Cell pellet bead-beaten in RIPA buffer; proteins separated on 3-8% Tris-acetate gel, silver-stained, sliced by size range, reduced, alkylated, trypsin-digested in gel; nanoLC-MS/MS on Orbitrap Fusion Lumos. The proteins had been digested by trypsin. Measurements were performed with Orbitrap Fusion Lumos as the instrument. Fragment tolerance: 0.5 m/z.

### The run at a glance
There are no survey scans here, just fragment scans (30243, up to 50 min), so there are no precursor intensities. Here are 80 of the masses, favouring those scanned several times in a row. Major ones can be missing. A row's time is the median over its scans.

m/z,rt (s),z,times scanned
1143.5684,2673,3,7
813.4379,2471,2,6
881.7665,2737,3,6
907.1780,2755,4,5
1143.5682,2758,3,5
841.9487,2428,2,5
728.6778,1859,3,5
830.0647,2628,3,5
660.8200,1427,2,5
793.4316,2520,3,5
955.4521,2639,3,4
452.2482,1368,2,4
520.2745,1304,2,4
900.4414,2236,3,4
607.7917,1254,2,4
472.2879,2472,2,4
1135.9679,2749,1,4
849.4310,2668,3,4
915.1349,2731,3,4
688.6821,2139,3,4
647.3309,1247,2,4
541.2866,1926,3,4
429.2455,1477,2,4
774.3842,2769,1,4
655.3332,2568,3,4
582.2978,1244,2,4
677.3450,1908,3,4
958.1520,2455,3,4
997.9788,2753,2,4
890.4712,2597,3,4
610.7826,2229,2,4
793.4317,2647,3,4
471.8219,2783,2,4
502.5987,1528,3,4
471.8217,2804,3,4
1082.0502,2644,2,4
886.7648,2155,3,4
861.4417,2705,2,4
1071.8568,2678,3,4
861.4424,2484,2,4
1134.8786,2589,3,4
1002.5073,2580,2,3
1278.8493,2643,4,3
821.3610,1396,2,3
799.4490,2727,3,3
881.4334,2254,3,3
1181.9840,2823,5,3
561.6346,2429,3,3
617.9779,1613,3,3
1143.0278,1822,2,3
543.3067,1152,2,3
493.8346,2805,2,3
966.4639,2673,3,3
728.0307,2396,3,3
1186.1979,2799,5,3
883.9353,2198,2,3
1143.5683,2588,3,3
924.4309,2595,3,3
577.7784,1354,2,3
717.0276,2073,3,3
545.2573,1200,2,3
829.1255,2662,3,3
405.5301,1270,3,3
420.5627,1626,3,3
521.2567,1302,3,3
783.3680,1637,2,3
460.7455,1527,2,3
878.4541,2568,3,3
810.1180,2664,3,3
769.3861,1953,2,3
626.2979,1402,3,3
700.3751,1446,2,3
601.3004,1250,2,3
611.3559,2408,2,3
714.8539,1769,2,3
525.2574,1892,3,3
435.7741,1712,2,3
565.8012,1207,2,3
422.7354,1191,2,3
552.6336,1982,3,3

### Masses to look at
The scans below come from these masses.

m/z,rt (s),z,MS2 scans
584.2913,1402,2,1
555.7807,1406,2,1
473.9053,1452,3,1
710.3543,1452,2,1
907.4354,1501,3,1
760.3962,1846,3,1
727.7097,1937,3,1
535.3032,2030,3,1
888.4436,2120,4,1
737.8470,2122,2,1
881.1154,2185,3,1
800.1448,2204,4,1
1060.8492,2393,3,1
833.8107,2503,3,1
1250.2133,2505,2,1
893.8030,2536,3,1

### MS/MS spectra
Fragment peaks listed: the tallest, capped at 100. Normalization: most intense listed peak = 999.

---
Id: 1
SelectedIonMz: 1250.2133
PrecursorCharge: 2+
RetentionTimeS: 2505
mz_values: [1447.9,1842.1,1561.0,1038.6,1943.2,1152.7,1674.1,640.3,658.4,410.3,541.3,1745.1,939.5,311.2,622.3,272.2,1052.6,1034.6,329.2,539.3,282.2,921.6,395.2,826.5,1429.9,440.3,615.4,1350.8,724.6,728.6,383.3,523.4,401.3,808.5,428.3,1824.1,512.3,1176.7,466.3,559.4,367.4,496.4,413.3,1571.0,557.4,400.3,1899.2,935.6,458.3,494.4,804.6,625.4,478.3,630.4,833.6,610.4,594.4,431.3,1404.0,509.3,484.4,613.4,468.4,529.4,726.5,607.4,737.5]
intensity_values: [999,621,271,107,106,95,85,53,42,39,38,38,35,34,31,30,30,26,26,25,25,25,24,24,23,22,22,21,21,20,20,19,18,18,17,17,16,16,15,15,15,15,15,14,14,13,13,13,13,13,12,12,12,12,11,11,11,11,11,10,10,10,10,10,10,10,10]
Interpretation: AGVTVETPALLPVVNPNVLTIEPR - very high
What each peak is: 272.2: y2 +PR, 401.3: y3 +E, 615.4: y5 +TI, 728.6: y6 +L, 1038.6: y9 +PNV, 1152.7: y10 +N, 1350.8: y12 +VV, 1447.9: y13 +P, 724.6: y13++, 1561.0: y14 +L, 1674.1: y15 +L, 1745.1: y16 +A, 1842.1: y17 +P, 1943.2: y18 +T, 329.2: b4, 428.3: b5 +V, 658.4: b7 +ET, 826.5: b9 +PA, 939.5: b10 +L, 1052.6: b11 +L, 1429.9: y13-H2O, 311.2: b4-H2O, 410.3: b5-H2O, 539.3: b6-H2O, 640.3: b7-H2O, 1034.6: b11-H2O

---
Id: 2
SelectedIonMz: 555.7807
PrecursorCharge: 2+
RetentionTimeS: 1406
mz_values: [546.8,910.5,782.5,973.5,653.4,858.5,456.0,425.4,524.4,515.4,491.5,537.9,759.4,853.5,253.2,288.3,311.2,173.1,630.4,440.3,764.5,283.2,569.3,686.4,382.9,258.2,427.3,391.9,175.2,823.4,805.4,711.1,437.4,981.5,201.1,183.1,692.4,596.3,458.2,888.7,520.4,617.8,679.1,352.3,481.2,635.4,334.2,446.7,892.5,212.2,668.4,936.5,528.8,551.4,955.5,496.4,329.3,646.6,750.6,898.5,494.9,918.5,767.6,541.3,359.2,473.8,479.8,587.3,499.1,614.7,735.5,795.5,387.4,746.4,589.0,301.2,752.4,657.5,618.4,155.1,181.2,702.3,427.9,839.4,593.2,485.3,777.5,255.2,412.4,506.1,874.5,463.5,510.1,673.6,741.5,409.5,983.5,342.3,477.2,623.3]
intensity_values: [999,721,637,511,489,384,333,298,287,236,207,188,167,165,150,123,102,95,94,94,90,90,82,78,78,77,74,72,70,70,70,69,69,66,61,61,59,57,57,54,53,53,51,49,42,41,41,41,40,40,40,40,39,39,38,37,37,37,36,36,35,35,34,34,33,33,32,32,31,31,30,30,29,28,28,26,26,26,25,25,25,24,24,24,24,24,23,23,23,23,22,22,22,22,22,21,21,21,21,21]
Interpretation: EAGAEEVHLR - very high
What each peak is: 175.2: y1 +R, 288.3: y2 +L, 425.4: y3 +H, 524.4: y4 +V, 653.4: y5 +E, 782.5: y6 +E, 853.5: y7 +A, 910.5: y8 +G, 456.0: y8++, 981.5: y9 +A, 491.5: y9++, 201.1: b2 +EA, 258.2: b3 +G, 329.3: b4 +A, 458.2: b5 +E, 587.3: b6 +E, 686.4: b7 +V, 823.4: b8 +H, 936.5: b9 +L, 635.4: y5-H2O, 764.5: y6-H2O, 892.5: y8-H2O, 183.1: b2-H2O, 311.2: b4-H2O, 440.3: b5-H2O, 569.3: b6-H2O, 668.4: b7-H2O, 805.4: b8-H2O, 918.5: b9-H2O, 173.1: a2, 301.2: a4, 546.8: precursor-H2O++

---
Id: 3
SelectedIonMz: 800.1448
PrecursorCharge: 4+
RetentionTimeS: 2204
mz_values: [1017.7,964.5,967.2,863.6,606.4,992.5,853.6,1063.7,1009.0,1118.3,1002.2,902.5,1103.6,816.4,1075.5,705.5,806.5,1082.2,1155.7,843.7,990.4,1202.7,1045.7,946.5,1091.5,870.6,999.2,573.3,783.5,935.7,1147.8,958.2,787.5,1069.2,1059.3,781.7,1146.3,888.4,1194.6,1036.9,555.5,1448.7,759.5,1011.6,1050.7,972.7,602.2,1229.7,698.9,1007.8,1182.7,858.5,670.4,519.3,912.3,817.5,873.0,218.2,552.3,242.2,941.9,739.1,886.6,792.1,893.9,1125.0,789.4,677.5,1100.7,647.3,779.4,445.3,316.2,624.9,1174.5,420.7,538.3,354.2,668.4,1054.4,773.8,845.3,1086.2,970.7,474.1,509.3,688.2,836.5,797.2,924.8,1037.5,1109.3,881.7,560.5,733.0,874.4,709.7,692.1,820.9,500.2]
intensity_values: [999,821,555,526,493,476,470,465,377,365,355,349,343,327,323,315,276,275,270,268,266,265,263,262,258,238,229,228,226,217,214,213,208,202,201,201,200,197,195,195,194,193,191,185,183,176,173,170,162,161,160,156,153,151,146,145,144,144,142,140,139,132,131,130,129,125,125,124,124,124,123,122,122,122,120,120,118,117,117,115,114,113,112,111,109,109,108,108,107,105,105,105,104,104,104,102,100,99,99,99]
Interpretation: QLESDPFAEFTQVNDRGSIVTGTVSSVDAK - very high
What each peak is: 218.2: y2 +AK, 519.3: y5 +SVD, 606.4: y6 +S, 705.5: y7 +V, 806.5: y8 +T, 863.6: y9 +G, 964.5: y10 +T, 1063.7: y11 +V, 739.1: y15++, 853.6: y17++ +ND, 967.2: y19++ +QV, 1017.7: y20++ +T, 1155.7: y22++ +EF, 242.2: b2 +QL, 573.3: b5 +ESD, 670.4: b6 +P, 888.4: b8 +FA, 1011.6: b18++, 946.5: y10-H2O, 1045.7: y11-H2O

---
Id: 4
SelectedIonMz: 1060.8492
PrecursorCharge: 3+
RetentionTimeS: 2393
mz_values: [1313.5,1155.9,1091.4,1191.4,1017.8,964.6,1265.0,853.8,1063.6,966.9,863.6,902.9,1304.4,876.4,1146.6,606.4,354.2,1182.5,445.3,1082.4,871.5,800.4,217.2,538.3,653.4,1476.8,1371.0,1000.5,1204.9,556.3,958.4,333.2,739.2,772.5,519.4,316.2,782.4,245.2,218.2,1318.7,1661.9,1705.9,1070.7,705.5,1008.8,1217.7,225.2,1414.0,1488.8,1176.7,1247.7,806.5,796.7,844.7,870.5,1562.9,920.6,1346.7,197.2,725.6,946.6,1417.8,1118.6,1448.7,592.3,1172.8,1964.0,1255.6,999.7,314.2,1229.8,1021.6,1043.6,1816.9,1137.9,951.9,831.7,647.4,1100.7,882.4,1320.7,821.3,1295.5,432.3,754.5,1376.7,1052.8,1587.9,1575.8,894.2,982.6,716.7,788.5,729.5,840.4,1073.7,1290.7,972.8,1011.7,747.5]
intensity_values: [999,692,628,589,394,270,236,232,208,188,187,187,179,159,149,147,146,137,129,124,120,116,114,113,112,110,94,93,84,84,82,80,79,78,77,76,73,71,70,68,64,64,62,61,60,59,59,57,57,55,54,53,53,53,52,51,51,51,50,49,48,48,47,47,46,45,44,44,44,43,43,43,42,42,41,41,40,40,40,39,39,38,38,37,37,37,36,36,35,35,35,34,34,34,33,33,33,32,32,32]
Compared with scan 3, this peptide measures about 17.02 Da lighter. Recurring here: scan 3's y9, y10, y11, y15++, y17++, y19++, y20++ and y22++. Moved by the same mass: that scan's b2 to 225.2, b5 to 556.3, b6 to 653.4, b8 to 871.5.
Interpretation: [Gln->pyro-Glu]-QLESDPFAEFTQVNDRGSIVTGTVSSVDAK - very high
What each peak is: 333.2: y3 +DAK, 432.3: y4 +V, 519.4: y5 +S, 606.4: y6 +S, 705.5: y7 +V, 806.5: y8 +T, 863.6: y9 +G, 964.6: y10 +T, 1063.6: y11 +V, 1176.7: y12 +I, 1320.7: y14 +GS, 1476.8: y15 +R, 739.2: y15++, 796.7: y16++ +D, 1705.9: y17 +N, 853.8: y17++, 902.9: y18++ +V, 966.9: y19++ +Q, 1017.8: y20++ +T, 1091.4: y21++ +F, 1155.9: y22++ +E, 1191.4: y23++ +A, 1265.0: y24++ +F, 1313.5: y25++ +P, 1371.0: y26++ +D, 225.2: b2 +[Gln->pyro-Glu]-QL, 354.2: b3 +E, 556.3: b5 +SD, 653.4: b6 +P, 800.4: b7 +F, 871.5: b8 +A, 1000.5: b9 +E, 1376.7: b12 +FTQ, 316.2: y3-NH3, 946.6: y10-H2O, 1146.6: y22-H2O++, 1304.4: y25-H2O++, 538.3: b5-H2O, 782.4: b7-H2O, 197.2: a2, 958.4: y19-H2O++ or y19-NH3++, 1182.5: y23-H2O++ or y23-NH3++

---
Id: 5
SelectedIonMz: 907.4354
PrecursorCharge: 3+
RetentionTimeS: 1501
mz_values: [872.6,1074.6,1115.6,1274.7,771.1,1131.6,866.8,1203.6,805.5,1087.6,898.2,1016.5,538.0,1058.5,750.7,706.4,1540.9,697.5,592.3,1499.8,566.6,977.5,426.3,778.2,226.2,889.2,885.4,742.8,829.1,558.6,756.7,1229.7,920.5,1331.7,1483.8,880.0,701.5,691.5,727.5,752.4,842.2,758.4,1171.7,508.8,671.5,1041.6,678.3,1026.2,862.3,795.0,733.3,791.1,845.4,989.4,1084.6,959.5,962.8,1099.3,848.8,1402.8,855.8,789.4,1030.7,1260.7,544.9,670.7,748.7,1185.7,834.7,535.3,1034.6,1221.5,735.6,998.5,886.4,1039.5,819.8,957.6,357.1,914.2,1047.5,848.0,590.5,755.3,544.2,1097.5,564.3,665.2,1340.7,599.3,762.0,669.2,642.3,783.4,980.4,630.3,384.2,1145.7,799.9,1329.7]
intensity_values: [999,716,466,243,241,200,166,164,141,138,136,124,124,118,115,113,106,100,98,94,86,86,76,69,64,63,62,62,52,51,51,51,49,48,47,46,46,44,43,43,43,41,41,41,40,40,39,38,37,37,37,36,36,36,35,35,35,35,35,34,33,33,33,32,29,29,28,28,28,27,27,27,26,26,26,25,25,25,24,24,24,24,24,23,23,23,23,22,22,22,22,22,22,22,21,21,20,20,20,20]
Interpretation: not identified

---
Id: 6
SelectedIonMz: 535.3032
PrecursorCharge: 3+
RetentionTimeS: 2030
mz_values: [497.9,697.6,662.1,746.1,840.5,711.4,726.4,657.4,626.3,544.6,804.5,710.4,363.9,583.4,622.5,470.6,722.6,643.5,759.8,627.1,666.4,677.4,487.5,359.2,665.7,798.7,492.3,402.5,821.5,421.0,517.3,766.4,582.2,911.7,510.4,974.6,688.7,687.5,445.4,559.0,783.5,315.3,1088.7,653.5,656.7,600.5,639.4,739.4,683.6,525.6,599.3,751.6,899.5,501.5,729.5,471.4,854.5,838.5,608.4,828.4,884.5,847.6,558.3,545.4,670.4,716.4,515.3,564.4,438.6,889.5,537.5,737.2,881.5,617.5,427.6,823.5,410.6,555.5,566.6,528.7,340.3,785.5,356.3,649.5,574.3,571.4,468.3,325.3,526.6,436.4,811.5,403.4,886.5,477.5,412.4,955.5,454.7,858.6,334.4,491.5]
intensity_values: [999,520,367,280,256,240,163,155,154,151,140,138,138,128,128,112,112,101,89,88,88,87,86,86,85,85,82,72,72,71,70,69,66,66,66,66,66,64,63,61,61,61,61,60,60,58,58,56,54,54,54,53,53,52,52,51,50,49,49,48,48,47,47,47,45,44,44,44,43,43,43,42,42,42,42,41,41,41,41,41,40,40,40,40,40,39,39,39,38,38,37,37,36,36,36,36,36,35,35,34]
Interpretation: IPAAYNGLFGLKPSR - very high
What each peak is: 359.2: y3 +PSR, 487.5: y4 +K, 600.5: y5 +L, 657.4: y6 +G, 804.5: y7 +F, 974.6: y9 +GL, 1088.7: y10 +N, 363.9: y10+++, 626.3: y11++ +Y, 662.1: y12++ +A, 697.6: y13++ +A, 746.1: y14++ +P, 497.9: y14+++, 583.4: y5-NH3

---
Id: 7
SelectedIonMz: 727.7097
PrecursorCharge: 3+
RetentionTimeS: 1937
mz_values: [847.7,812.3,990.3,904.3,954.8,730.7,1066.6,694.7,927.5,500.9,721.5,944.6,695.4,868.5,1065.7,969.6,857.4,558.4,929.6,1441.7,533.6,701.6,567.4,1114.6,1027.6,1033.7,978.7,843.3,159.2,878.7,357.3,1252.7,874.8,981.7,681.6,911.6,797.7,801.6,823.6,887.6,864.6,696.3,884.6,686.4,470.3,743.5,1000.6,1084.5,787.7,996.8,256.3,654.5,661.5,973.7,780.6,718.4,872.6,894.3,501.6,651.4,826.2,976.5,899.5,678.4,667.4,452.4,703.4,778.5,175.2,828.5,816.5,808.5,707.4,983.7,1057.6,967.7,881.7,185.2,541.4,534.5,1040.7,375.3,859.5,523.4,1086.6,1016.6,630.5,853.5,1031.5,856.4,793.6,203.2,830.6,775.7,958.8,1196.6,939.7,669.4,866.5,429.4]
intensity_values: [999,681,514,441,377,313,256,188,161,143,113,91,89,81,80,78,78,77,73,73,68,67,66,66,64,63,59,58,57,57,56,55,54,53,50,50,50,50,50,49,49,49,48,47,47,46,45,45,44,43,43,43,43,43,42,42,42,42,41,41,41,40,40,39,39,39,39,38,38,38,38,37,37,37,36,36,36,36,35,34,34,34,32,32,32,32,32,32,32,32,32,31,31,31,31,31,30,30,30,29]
Interpretation: no reliable match

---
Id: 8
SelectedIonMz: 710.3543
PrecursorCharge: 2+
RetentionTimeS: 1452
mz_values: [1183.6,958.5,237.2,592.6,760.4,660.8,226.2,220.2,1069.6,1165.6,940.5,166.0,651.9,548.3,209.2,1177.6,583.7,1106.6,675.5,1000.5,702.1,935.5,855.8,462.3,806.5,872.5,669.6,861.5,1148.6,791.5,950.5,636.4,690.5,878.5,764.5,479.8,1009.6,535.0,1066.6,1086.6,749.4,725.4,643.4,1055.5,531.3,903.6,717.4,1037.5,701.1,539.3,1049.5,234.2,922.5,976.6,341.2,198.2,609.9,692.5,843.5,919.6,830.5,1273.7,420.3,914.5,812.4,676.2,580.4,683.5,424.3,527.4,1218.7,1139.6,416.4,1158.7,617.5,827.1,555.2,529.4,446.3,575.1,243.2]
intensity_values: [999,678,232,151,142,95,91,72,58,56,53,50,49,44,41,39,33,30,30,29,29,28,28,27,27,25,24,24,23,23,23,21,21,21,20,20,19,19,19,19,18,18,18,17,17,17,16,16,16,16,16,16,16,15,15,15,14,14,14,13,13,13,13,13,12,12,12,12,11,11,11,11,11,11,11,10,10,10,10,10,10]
Interpretation: VHPQPTPDQWSK - very high
What each peak is: 548.3: y4, 760.4: y6 +PD, 861.5: y7 +T, 958.5: y8 +P, 479.8: y8++, 1183.6: y10 +PQ, 592.6: y10++, 660.8: y11++ +H, 237.2: b2 +VH, 462.3: b4 +PQ, 872.5: b8, 1000.5: b9 +Q, 940.5: y8-H2O, 1069.6: y9-NH3, 1165.6: y10-H2O, 651.9: y11-H2O++, 220.2: b2-NH3, 209.2: a2

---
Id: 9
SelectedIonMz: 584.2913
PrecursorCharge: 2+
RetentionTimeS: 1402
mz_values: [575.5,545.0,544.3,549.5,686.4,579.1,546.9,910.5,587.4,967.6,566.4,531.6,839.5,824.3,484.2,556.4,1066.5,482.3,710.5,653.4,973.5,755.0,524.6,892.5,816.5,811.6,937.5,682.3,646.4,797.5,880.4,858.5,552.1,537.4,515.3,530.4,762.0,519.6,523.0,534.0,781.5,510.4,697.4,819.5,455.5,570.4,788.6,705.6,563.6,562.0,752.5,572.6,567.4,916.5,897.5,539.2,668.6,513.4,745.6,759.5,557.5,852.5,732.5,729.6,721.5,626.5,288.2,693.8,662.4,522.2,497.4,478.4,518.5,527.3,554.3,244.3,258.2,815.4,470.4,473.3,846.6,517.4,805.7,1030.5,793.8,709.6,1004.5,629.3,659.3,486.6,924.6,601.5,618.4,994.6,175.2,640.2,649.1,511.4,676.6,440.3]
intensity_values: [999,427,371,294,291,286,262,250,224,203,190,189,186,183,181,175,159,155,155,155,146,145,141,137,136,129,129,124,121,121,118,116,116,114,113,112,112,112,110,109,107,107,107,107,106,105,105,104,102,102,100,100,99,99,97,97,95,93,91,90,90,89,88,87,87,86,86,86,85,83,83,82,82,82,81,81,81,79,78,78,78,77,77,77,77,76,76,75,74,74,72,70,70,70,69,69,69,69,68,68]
Compared with scan 2, the neutral mass is about 57.02 Da heavier. Shared peaks include scan 2's b3, b6, b7, y1 and y2. Shifted by that mass: that scan's b8 to 880.4, y3 to 482.3, y5 to 710.5, y6 to 839.5, y7 to 910.5.
Interpretation: EAGAEEVH[Carbamidomethyl]LR - moderate; or EAGAE[Carbamidomethyl]EVHLR - very low
These differ only in where the modification sits.
What each peak is for the first candidate: 175.2: y1 +R, 288.2: y2 +L, 482.3: y3 +H[Carbamidomethyl], 710.5: y5 +EV, 839.5: y6 +E, 910.5: y7 +A, 967.6: y8 +G, 258.2: b3 +EAG, 587.4: b6 +AEE, 686.4: b7 +V, 880.4: b8 +H[Carbamidomethyl], 892.5: y7-H2O, 440.3: b5-H2O, 575.5: precursor-H2O++

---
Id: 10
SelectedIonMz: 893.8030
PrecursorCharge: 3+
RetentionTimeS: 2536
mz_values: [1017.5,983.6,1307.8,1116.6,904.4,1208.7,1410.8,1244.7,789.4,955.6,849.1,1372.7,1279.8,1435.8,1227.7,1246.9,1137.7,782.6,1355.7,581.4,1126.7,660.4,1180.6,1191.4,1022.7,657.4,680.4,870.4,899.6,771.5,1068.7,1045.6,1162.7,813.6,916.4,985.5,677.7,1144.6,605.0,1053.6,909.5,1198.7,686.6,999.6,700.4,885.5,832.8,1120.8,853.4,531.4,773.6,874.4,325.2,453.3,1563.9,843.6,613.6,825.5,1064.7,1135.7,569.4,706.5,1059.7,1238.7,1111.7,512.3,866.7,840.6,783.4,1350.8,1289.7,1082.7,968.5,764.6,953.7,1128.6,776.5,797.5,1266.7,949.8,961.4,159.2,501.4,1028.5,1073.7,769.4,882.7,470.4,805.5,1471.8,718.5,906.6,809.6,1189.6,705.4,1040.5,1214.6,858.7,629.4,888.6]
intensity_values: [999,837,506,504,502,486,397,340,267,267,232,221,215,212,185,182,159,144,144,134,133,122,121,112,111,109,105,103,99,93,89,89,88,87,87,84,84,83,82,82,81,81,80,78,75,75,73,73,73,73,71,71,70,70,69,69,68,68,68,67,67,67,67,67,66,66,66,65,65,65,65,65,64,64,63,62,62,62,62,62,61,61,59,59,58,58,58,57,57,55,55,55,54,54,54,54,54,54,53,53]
Interpretation: SVLEDLRGLPGAVQQVLDEEEQVR - very high
What each peak is: 531.4: y4, 660.4: y5 +E, 789.4: y6 +E, 904.4: y7 +D, 1017.5: y8 +L, 1116.6: y9 +V, 1244.7: y10 +Q, 1372.7: y11 +Q, 1471.8: y12 +V, 849.1: y15++ +PGA, 1068.7: y19++, 657.4: b6, 813.6: b7 +R, 870.4: b8 +G, 983.6: b9 +L, 1137.7: b11 +PG, 569.4: b11++, 1208.7: b12 +A, 605.0: b12++, 1307.8: b13 +V, 1435.8: b14 +Q, 718.5: b14++, 1563.9: b15 +Q, 782.6: b15++, 888.6: b17++ +VL, 771.5: y6-H2O, 999.6: y8-H2O, 1227.7: y10-NH3, 1355.7: y11-NH3, 159.2: a2, 629.4: a6, 955.6: a9

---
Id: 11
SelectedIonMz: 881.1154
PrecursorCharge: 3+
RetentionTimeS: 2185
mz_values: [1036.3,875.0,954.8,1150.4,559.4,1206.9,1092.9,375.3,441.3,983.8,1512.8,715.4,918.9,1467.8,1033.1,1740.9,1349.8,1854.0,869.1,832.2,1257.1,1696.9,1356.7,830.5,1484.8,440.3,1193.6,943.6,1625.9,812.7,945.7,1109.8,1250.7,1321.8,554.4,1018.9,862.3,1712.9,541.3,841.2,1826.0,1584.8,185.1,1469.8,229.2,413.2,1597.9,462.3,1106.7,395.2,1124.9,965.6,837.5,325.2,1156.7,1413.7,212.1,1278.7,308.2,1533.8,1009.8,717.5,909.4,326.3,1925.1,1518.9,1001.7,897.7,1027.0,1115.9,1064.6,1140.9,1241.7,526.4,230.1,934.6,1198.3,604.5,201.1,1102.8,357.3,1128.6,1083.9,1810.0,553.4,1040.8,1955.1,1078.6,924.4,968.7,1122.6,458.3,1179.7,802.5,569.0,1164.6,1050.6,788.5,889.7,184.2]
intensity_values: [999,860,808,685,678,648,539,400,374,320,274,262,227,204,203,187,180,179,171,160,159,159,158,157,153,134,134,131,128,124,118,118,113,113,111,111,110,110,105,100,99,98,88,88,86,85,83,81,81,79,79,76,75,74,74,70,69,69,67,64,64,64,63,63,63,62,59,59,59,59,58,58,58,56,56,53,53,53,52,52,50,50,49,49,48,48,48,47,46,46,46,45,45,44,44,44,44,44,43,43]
Interpretation: QTLDLYANVRPTYYLDGVPSPMK - very high
What each peak is: 375.3: y3 +PMK, 462.3: y4 +S, 559.4: y5 +P, 715.4: y7 +GV, 830.5: y8 +D, 943.6: y9 +L, 1106.7: y10 +Y, 1467.8: y13 +PTY, 812.7: y14++ +R, 862.3: y15++ +V, 918.9: y16++ +N, 954.8: y17++ +A, 1036.3: y18++ +Y, 1092.9: y19++ +L, 1150.4: y20++ +D, 1206.9: y21++ +L, 1257.1: y22++ +T, 458.3: b4, 357.3: y3-H2O, 541.3: y5-H2O, 945.7: y17-H2O++, 1027.0: y18-H2O++, 212.1: b2-H2O, 325.2: b3-H2O, 440.3: b4-H2O, 441.3: b4-NH3, 553.4: b5-H2O, 554.4: b5-NH3, 717.5: b6-NH3, 788.5: b7-NH3, 1156.7: b10-H2O, 1518.9: b13-NH3, 841.2: b14-H2O++, 897.7: b15-H2O++, 983.8: b17-H2O++, 1033.1: b18-H2O++, 875.0: precursor-H2O+++

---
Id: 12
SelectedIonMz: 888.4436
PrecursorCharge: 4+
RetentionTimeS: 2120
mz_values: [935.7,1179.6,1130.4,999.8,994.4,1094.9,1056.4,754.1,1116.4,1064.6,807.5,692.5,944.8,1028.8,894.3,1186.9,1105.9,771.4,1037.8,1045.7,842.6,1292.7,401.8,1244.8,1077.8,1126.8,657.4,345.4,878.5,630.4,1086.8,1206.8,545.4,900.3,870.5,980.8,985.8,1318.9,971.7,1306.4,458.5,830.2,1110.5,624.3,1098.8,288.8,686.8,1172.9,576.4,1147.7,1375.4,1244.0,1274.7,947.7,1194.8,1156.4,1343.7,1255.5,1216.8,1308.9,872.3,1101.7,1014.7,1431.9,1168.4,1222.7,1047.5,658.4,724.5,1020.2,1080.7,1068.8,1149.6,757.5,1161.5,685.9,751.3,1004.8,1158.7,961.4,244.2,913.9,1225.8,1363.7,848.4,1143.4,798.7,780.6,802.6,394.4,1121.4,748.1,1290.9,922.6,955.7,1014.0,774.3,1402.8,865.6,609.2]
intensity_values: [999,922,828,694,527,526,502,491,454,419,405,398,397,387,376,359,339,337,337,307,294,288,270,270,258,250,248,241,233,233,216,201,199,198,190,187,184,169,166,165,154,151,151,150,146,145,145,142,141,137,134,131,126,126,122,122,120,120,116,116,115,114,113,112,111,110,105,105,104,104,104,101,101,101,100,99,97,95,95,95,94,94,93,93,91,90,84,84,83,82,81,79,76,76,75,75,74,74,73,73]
Interpretation: RNPAHILIADDADRVETVSNALDEGADFGELAR - very high
What each peak is: 545.4: y5, 692.5: y6 +F, 807.5: y7 +D, 878.5: y8 +A, 1064.6: y10 +EG, 1179.6: y11 +D, 1292.7: y12 +L, 1363.7: y13 +A, 947.7: y18++, 1168.4: y22++, 1225.8: y23++ +D, 1318.9: y25++ +AD, 1375.4: y26++ +I, 1431.9: y27++ +L, 576.4: b5, 288.8: b5++, 345.4: b6++ +I, 802.6: b7 +L, 401.8: b7++, 458.5: b8++ +I, 1101.7: b10 +AD, 1216.8: b11 +D, 609.2: b11++, 1402.8: b13 +AD, 894.3: b16++ +RVE, 944.8: b17++ +T, 994.4: b18++ +V, 1037.8: b19++ +S, 1094.9: b20++ +N, 1130.4: b21++ +A, 754.1: b21+++, 1186.9: b22++ +L, 1308.9: b24++ +DE, 1028.8: b19-H2O++, 935.7: y9 or b17-H2O++

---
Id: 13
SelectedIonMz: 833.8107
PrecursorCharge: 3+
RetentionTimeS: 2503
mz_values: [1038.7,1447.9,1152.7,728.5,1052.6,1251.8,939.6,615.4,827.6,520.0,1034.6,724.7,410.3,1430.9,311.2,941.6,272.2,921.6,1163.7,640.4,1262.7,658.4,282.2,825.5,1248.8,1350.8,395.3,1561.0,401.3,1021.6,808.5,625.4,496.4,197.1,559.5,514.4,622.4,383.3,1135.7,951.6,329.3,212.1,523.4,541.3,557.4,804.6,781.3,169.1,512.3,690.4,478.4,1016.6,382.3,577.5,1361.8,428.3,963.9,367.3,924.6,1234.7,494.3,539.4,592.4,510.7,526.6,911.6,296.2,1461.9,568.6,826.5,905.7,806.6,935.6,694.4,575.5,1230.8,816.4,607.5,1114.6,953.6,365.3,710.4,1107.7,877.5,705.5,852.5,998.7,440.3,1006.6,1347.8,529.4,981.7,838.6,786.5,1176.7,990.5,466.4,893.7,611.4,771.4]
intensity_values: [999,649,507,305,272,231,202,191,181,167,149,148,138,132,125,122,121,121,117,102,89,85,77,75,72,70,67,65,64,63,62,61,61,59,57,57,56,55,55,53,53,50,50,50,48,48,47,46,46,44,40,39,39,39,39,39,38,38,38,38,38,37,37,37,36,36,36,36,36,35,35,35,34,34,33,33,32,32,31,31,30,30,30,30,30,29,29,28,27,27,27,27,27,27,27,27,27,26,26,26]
The same neutral mass as scan 1, in a different charge state and at about the same time. The peaks in common include scan 1's y5, y6, y9, y10, y12, y13, y13++ and y14.
Interpretation: AGVTVETPALLPVVNPNVLTIEPR - very high
What each peak is: 272.2: y2 +PR, 401.3: y3 +E, 514.4: y4 +I, 615.4: y5 +T, 728.5: y6 +L, 827.6: y7 +V, 941.6: y8 +N, 1038.7: y9 +P, 520.0: y9++, 1152.7: y10 +N, 1251.8: y11 +V, 1350.8: y12 +V, 1447.9: y13 +P, 724.7: y13++, 1561.0: y14 +L, 329.3: b4, 428.3: b5 +V, 557.4: b6 +E, 658.4: b7 +T, 939.6: b10 +PAL, 1052.6: b11 +L, 575.5: b12++ +P, 1248.8: b13 +V, 1347.8: b14 +V, 1461.9: b15 +N, 1114.6: b22++, 383.3: y3-H2O, 496.4: y4-H2O, 710.4: y6-H2O, 924.6: y8-NH3, 1021.6: y9-NH3, 1135.7: y10-NH3, 1234.7: y11-NH3, 1430.9: y13-NH3, 311.2: b4-H2O, 410.3: b5-H2O, 539.4: b6-H2O, 640.4: b7-H2O, 808.5: b9-H2O, 1034.6: b11-H2O, 921.6: y17++ or b10-H2O

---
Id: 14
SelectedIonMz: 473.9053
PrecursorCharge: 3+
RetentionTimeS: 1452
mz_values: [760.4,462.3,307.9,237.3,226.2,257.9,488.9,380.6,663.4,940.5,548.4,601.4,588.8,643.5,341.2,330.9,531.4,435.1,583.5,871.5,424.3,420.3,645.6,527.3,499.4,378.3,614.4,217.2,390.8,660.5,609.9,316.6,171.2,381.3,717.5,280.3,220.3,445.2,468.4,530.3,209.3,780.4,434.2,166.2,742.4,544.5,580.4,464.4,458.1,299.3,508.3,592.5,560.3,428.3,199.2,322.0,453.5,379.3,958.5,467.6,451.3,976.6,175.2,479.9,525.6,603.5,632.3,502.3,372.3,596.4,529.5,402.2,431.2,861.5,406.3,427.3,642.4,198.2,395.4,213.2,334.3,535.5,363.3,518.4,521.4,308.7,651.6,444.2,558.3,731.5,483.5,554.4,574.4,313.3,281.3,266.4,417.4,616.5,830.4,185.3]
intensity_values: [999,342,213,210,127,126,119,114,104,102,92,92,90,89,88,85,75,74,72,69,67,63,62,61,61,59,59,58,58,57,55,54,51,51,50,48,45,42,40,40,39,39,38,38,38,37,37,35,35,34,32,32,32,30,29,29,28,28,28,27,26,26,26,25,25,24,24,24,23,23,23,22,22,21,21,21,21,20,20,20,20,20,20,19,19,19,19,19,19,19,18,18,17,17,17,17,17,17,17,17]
Same neutral mass as scan 8, in a different charge state and at about the same time. Recurring here: scan 8's b2, b4, y4, y6, y7 and y8.
Interpretation: VHPQPTPDQWSK - very high
What each peak is: 420.3: y3 +WSK, 548.4: y4 +Q, 663.4: y5 +D, 760.4: y6 +P, 380.6: y6++, 861.5: y7 +T, 958.5: y8 +P, 237.3: b2 +VH, 462.3: b4 +PQ, 660.5: b6 +PT, 330.9: b6++, 217.2: y2-NH3, 530.3: y4-H2O, 940.5: y8-H2O, 209.3: a2

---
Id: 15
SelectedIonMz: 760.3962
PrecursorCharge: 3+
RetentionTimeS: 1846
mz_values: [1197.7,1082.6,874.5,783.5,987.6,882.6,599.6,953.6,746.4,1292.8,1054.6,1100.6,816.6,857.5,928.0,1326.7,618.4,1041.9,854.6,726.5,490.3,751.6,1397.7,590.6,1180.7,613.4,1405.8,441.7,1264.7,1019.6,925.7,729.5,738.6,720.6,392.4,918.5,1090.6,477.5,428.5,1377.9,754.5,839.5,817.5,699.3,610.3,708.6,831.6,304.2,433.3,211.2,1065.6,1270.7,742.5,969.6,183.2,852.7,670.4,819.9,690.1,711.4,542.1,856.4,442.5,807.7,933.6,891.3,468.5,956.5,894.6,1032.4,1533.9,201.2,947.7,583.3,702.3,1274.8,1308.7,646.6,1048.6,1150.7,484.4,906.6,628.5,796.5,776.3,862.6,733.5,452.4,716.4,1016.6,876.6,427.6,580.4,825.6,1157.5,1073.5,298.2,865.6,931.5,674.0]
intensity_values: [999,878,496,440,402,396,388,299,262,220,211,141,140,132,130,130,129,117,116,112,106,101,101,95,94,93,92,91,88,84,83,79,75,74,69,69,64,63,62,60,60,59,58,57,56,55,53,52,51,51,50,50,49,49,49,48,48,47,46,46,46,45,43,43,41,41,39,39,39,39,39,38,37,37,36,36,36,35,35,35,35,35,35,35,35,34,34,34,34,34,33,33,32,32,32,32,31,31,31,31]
Interpretation: NRVNELGVAEPLIQQQGEER - very high
What each peak is: 304.2: y2 +ER, 433.3: y3 +E, 490.3: y4 +G, 618.4: y5 +Q, 746.4: y6 +Q, 874.5: y7 +Q, 987.6: y8 +I, 1100.6: y9 +L, 1197.7: y10 +P, 599.6: y10++, 1326.7: y11 +E, 1397.7: y12 +A, 484.4: b4, 613.4: b5 +E, 726.5: b6 +L, 783.5: b7 +G, 882.6: b8 +V, 441.7: b8++, 953.6: b9 +A, 1082.6: b10 +E, 1292.8: b12 +PL, 1405.8: b13 +I, 1533.9: b14 +Q, 831.6: b15++ +Q, 856.4: y7-H2O, 857.5: y7-NH3, 969.6: y8-H2O, 1180.7: y10-NH3, 1308.7: y11-H2O, 865.6: b8-NH3, 1065.6: b10-NH3, 1274.8: b12-H2O, 854.6: a8, 925.7: a9, 1054.6: a10, 1264.7: a12, 590.6: b11++ or y10-H2O++

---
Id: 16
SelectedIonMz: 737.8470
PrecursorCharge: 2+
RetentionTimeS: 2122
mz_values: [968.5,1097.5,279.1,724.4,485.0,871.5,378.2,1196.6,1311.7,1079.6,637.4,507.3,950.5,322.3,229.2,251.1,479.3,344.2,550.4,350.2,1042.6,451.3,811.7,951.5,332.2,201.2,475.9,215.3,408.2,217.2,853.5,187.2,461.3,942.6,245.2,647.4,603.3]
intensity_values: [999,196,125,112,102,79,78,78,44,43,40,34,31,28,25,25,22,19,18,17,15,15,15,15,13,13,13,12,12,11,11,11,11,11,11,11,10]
Interpretation: YDVEPFSSVEFR - very high
What each peak is: 322.3: y2 +FR, 451.3: y3 +E, 550.4: y4 +V, 637.4: y5 +S, 724.4: y6 +S, 871.5: y7 +F, 968.5: y8 +P, 485.0: y8++, 1097.5: y9 +E, 1196.6: y10 +V, 1311.7: y11 +D, 279.1: b2 +YD, 378.2: b3 +V, 507.3: b4 +E, 950.5: y8-H2O, 1079.6: y9-H2O, 251.1: a2, 479.3: a4

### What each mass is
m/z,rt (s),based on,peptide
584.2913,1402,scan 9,EAGAEEVH[Carbamidomethyl]LR (site uncertain)
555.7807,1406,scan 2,EAGAEEVHLR
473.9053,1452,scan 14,VHPQPTPDQWSK
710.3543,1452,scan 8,VHPQPTPDQWSK
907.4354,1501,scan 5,not assigned
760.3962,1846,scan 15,NRVNELGVAEPLIQQQGEER
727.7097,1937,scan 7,not assigned
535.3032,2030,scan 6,IPAAYNGLFGLKPSR
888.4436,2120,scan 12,RNPAHILIADDADRVETVSNALDEGADFGELAR
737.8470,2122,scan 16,YDVEPFSSVEFR
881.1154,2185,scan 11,QTLDLYANVRPTYYLDGVPSPMK
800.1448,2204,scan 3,QLESDPFAEFTQVNDRGSIVTGTVSSVDAK
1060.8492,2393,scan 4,[Gln->pyro-Glu]-QLESDPFAEFTQVNDRGSIVTGTVSSVDAK
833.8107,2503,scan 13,AGVTVETPALLPVVNPNVLTIEPR
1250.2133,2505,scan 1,AGVTVETPALLPVVNPNVLTIEPR
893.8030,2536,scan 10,SVLEDLRGLPGAVQQVLDEEEQVR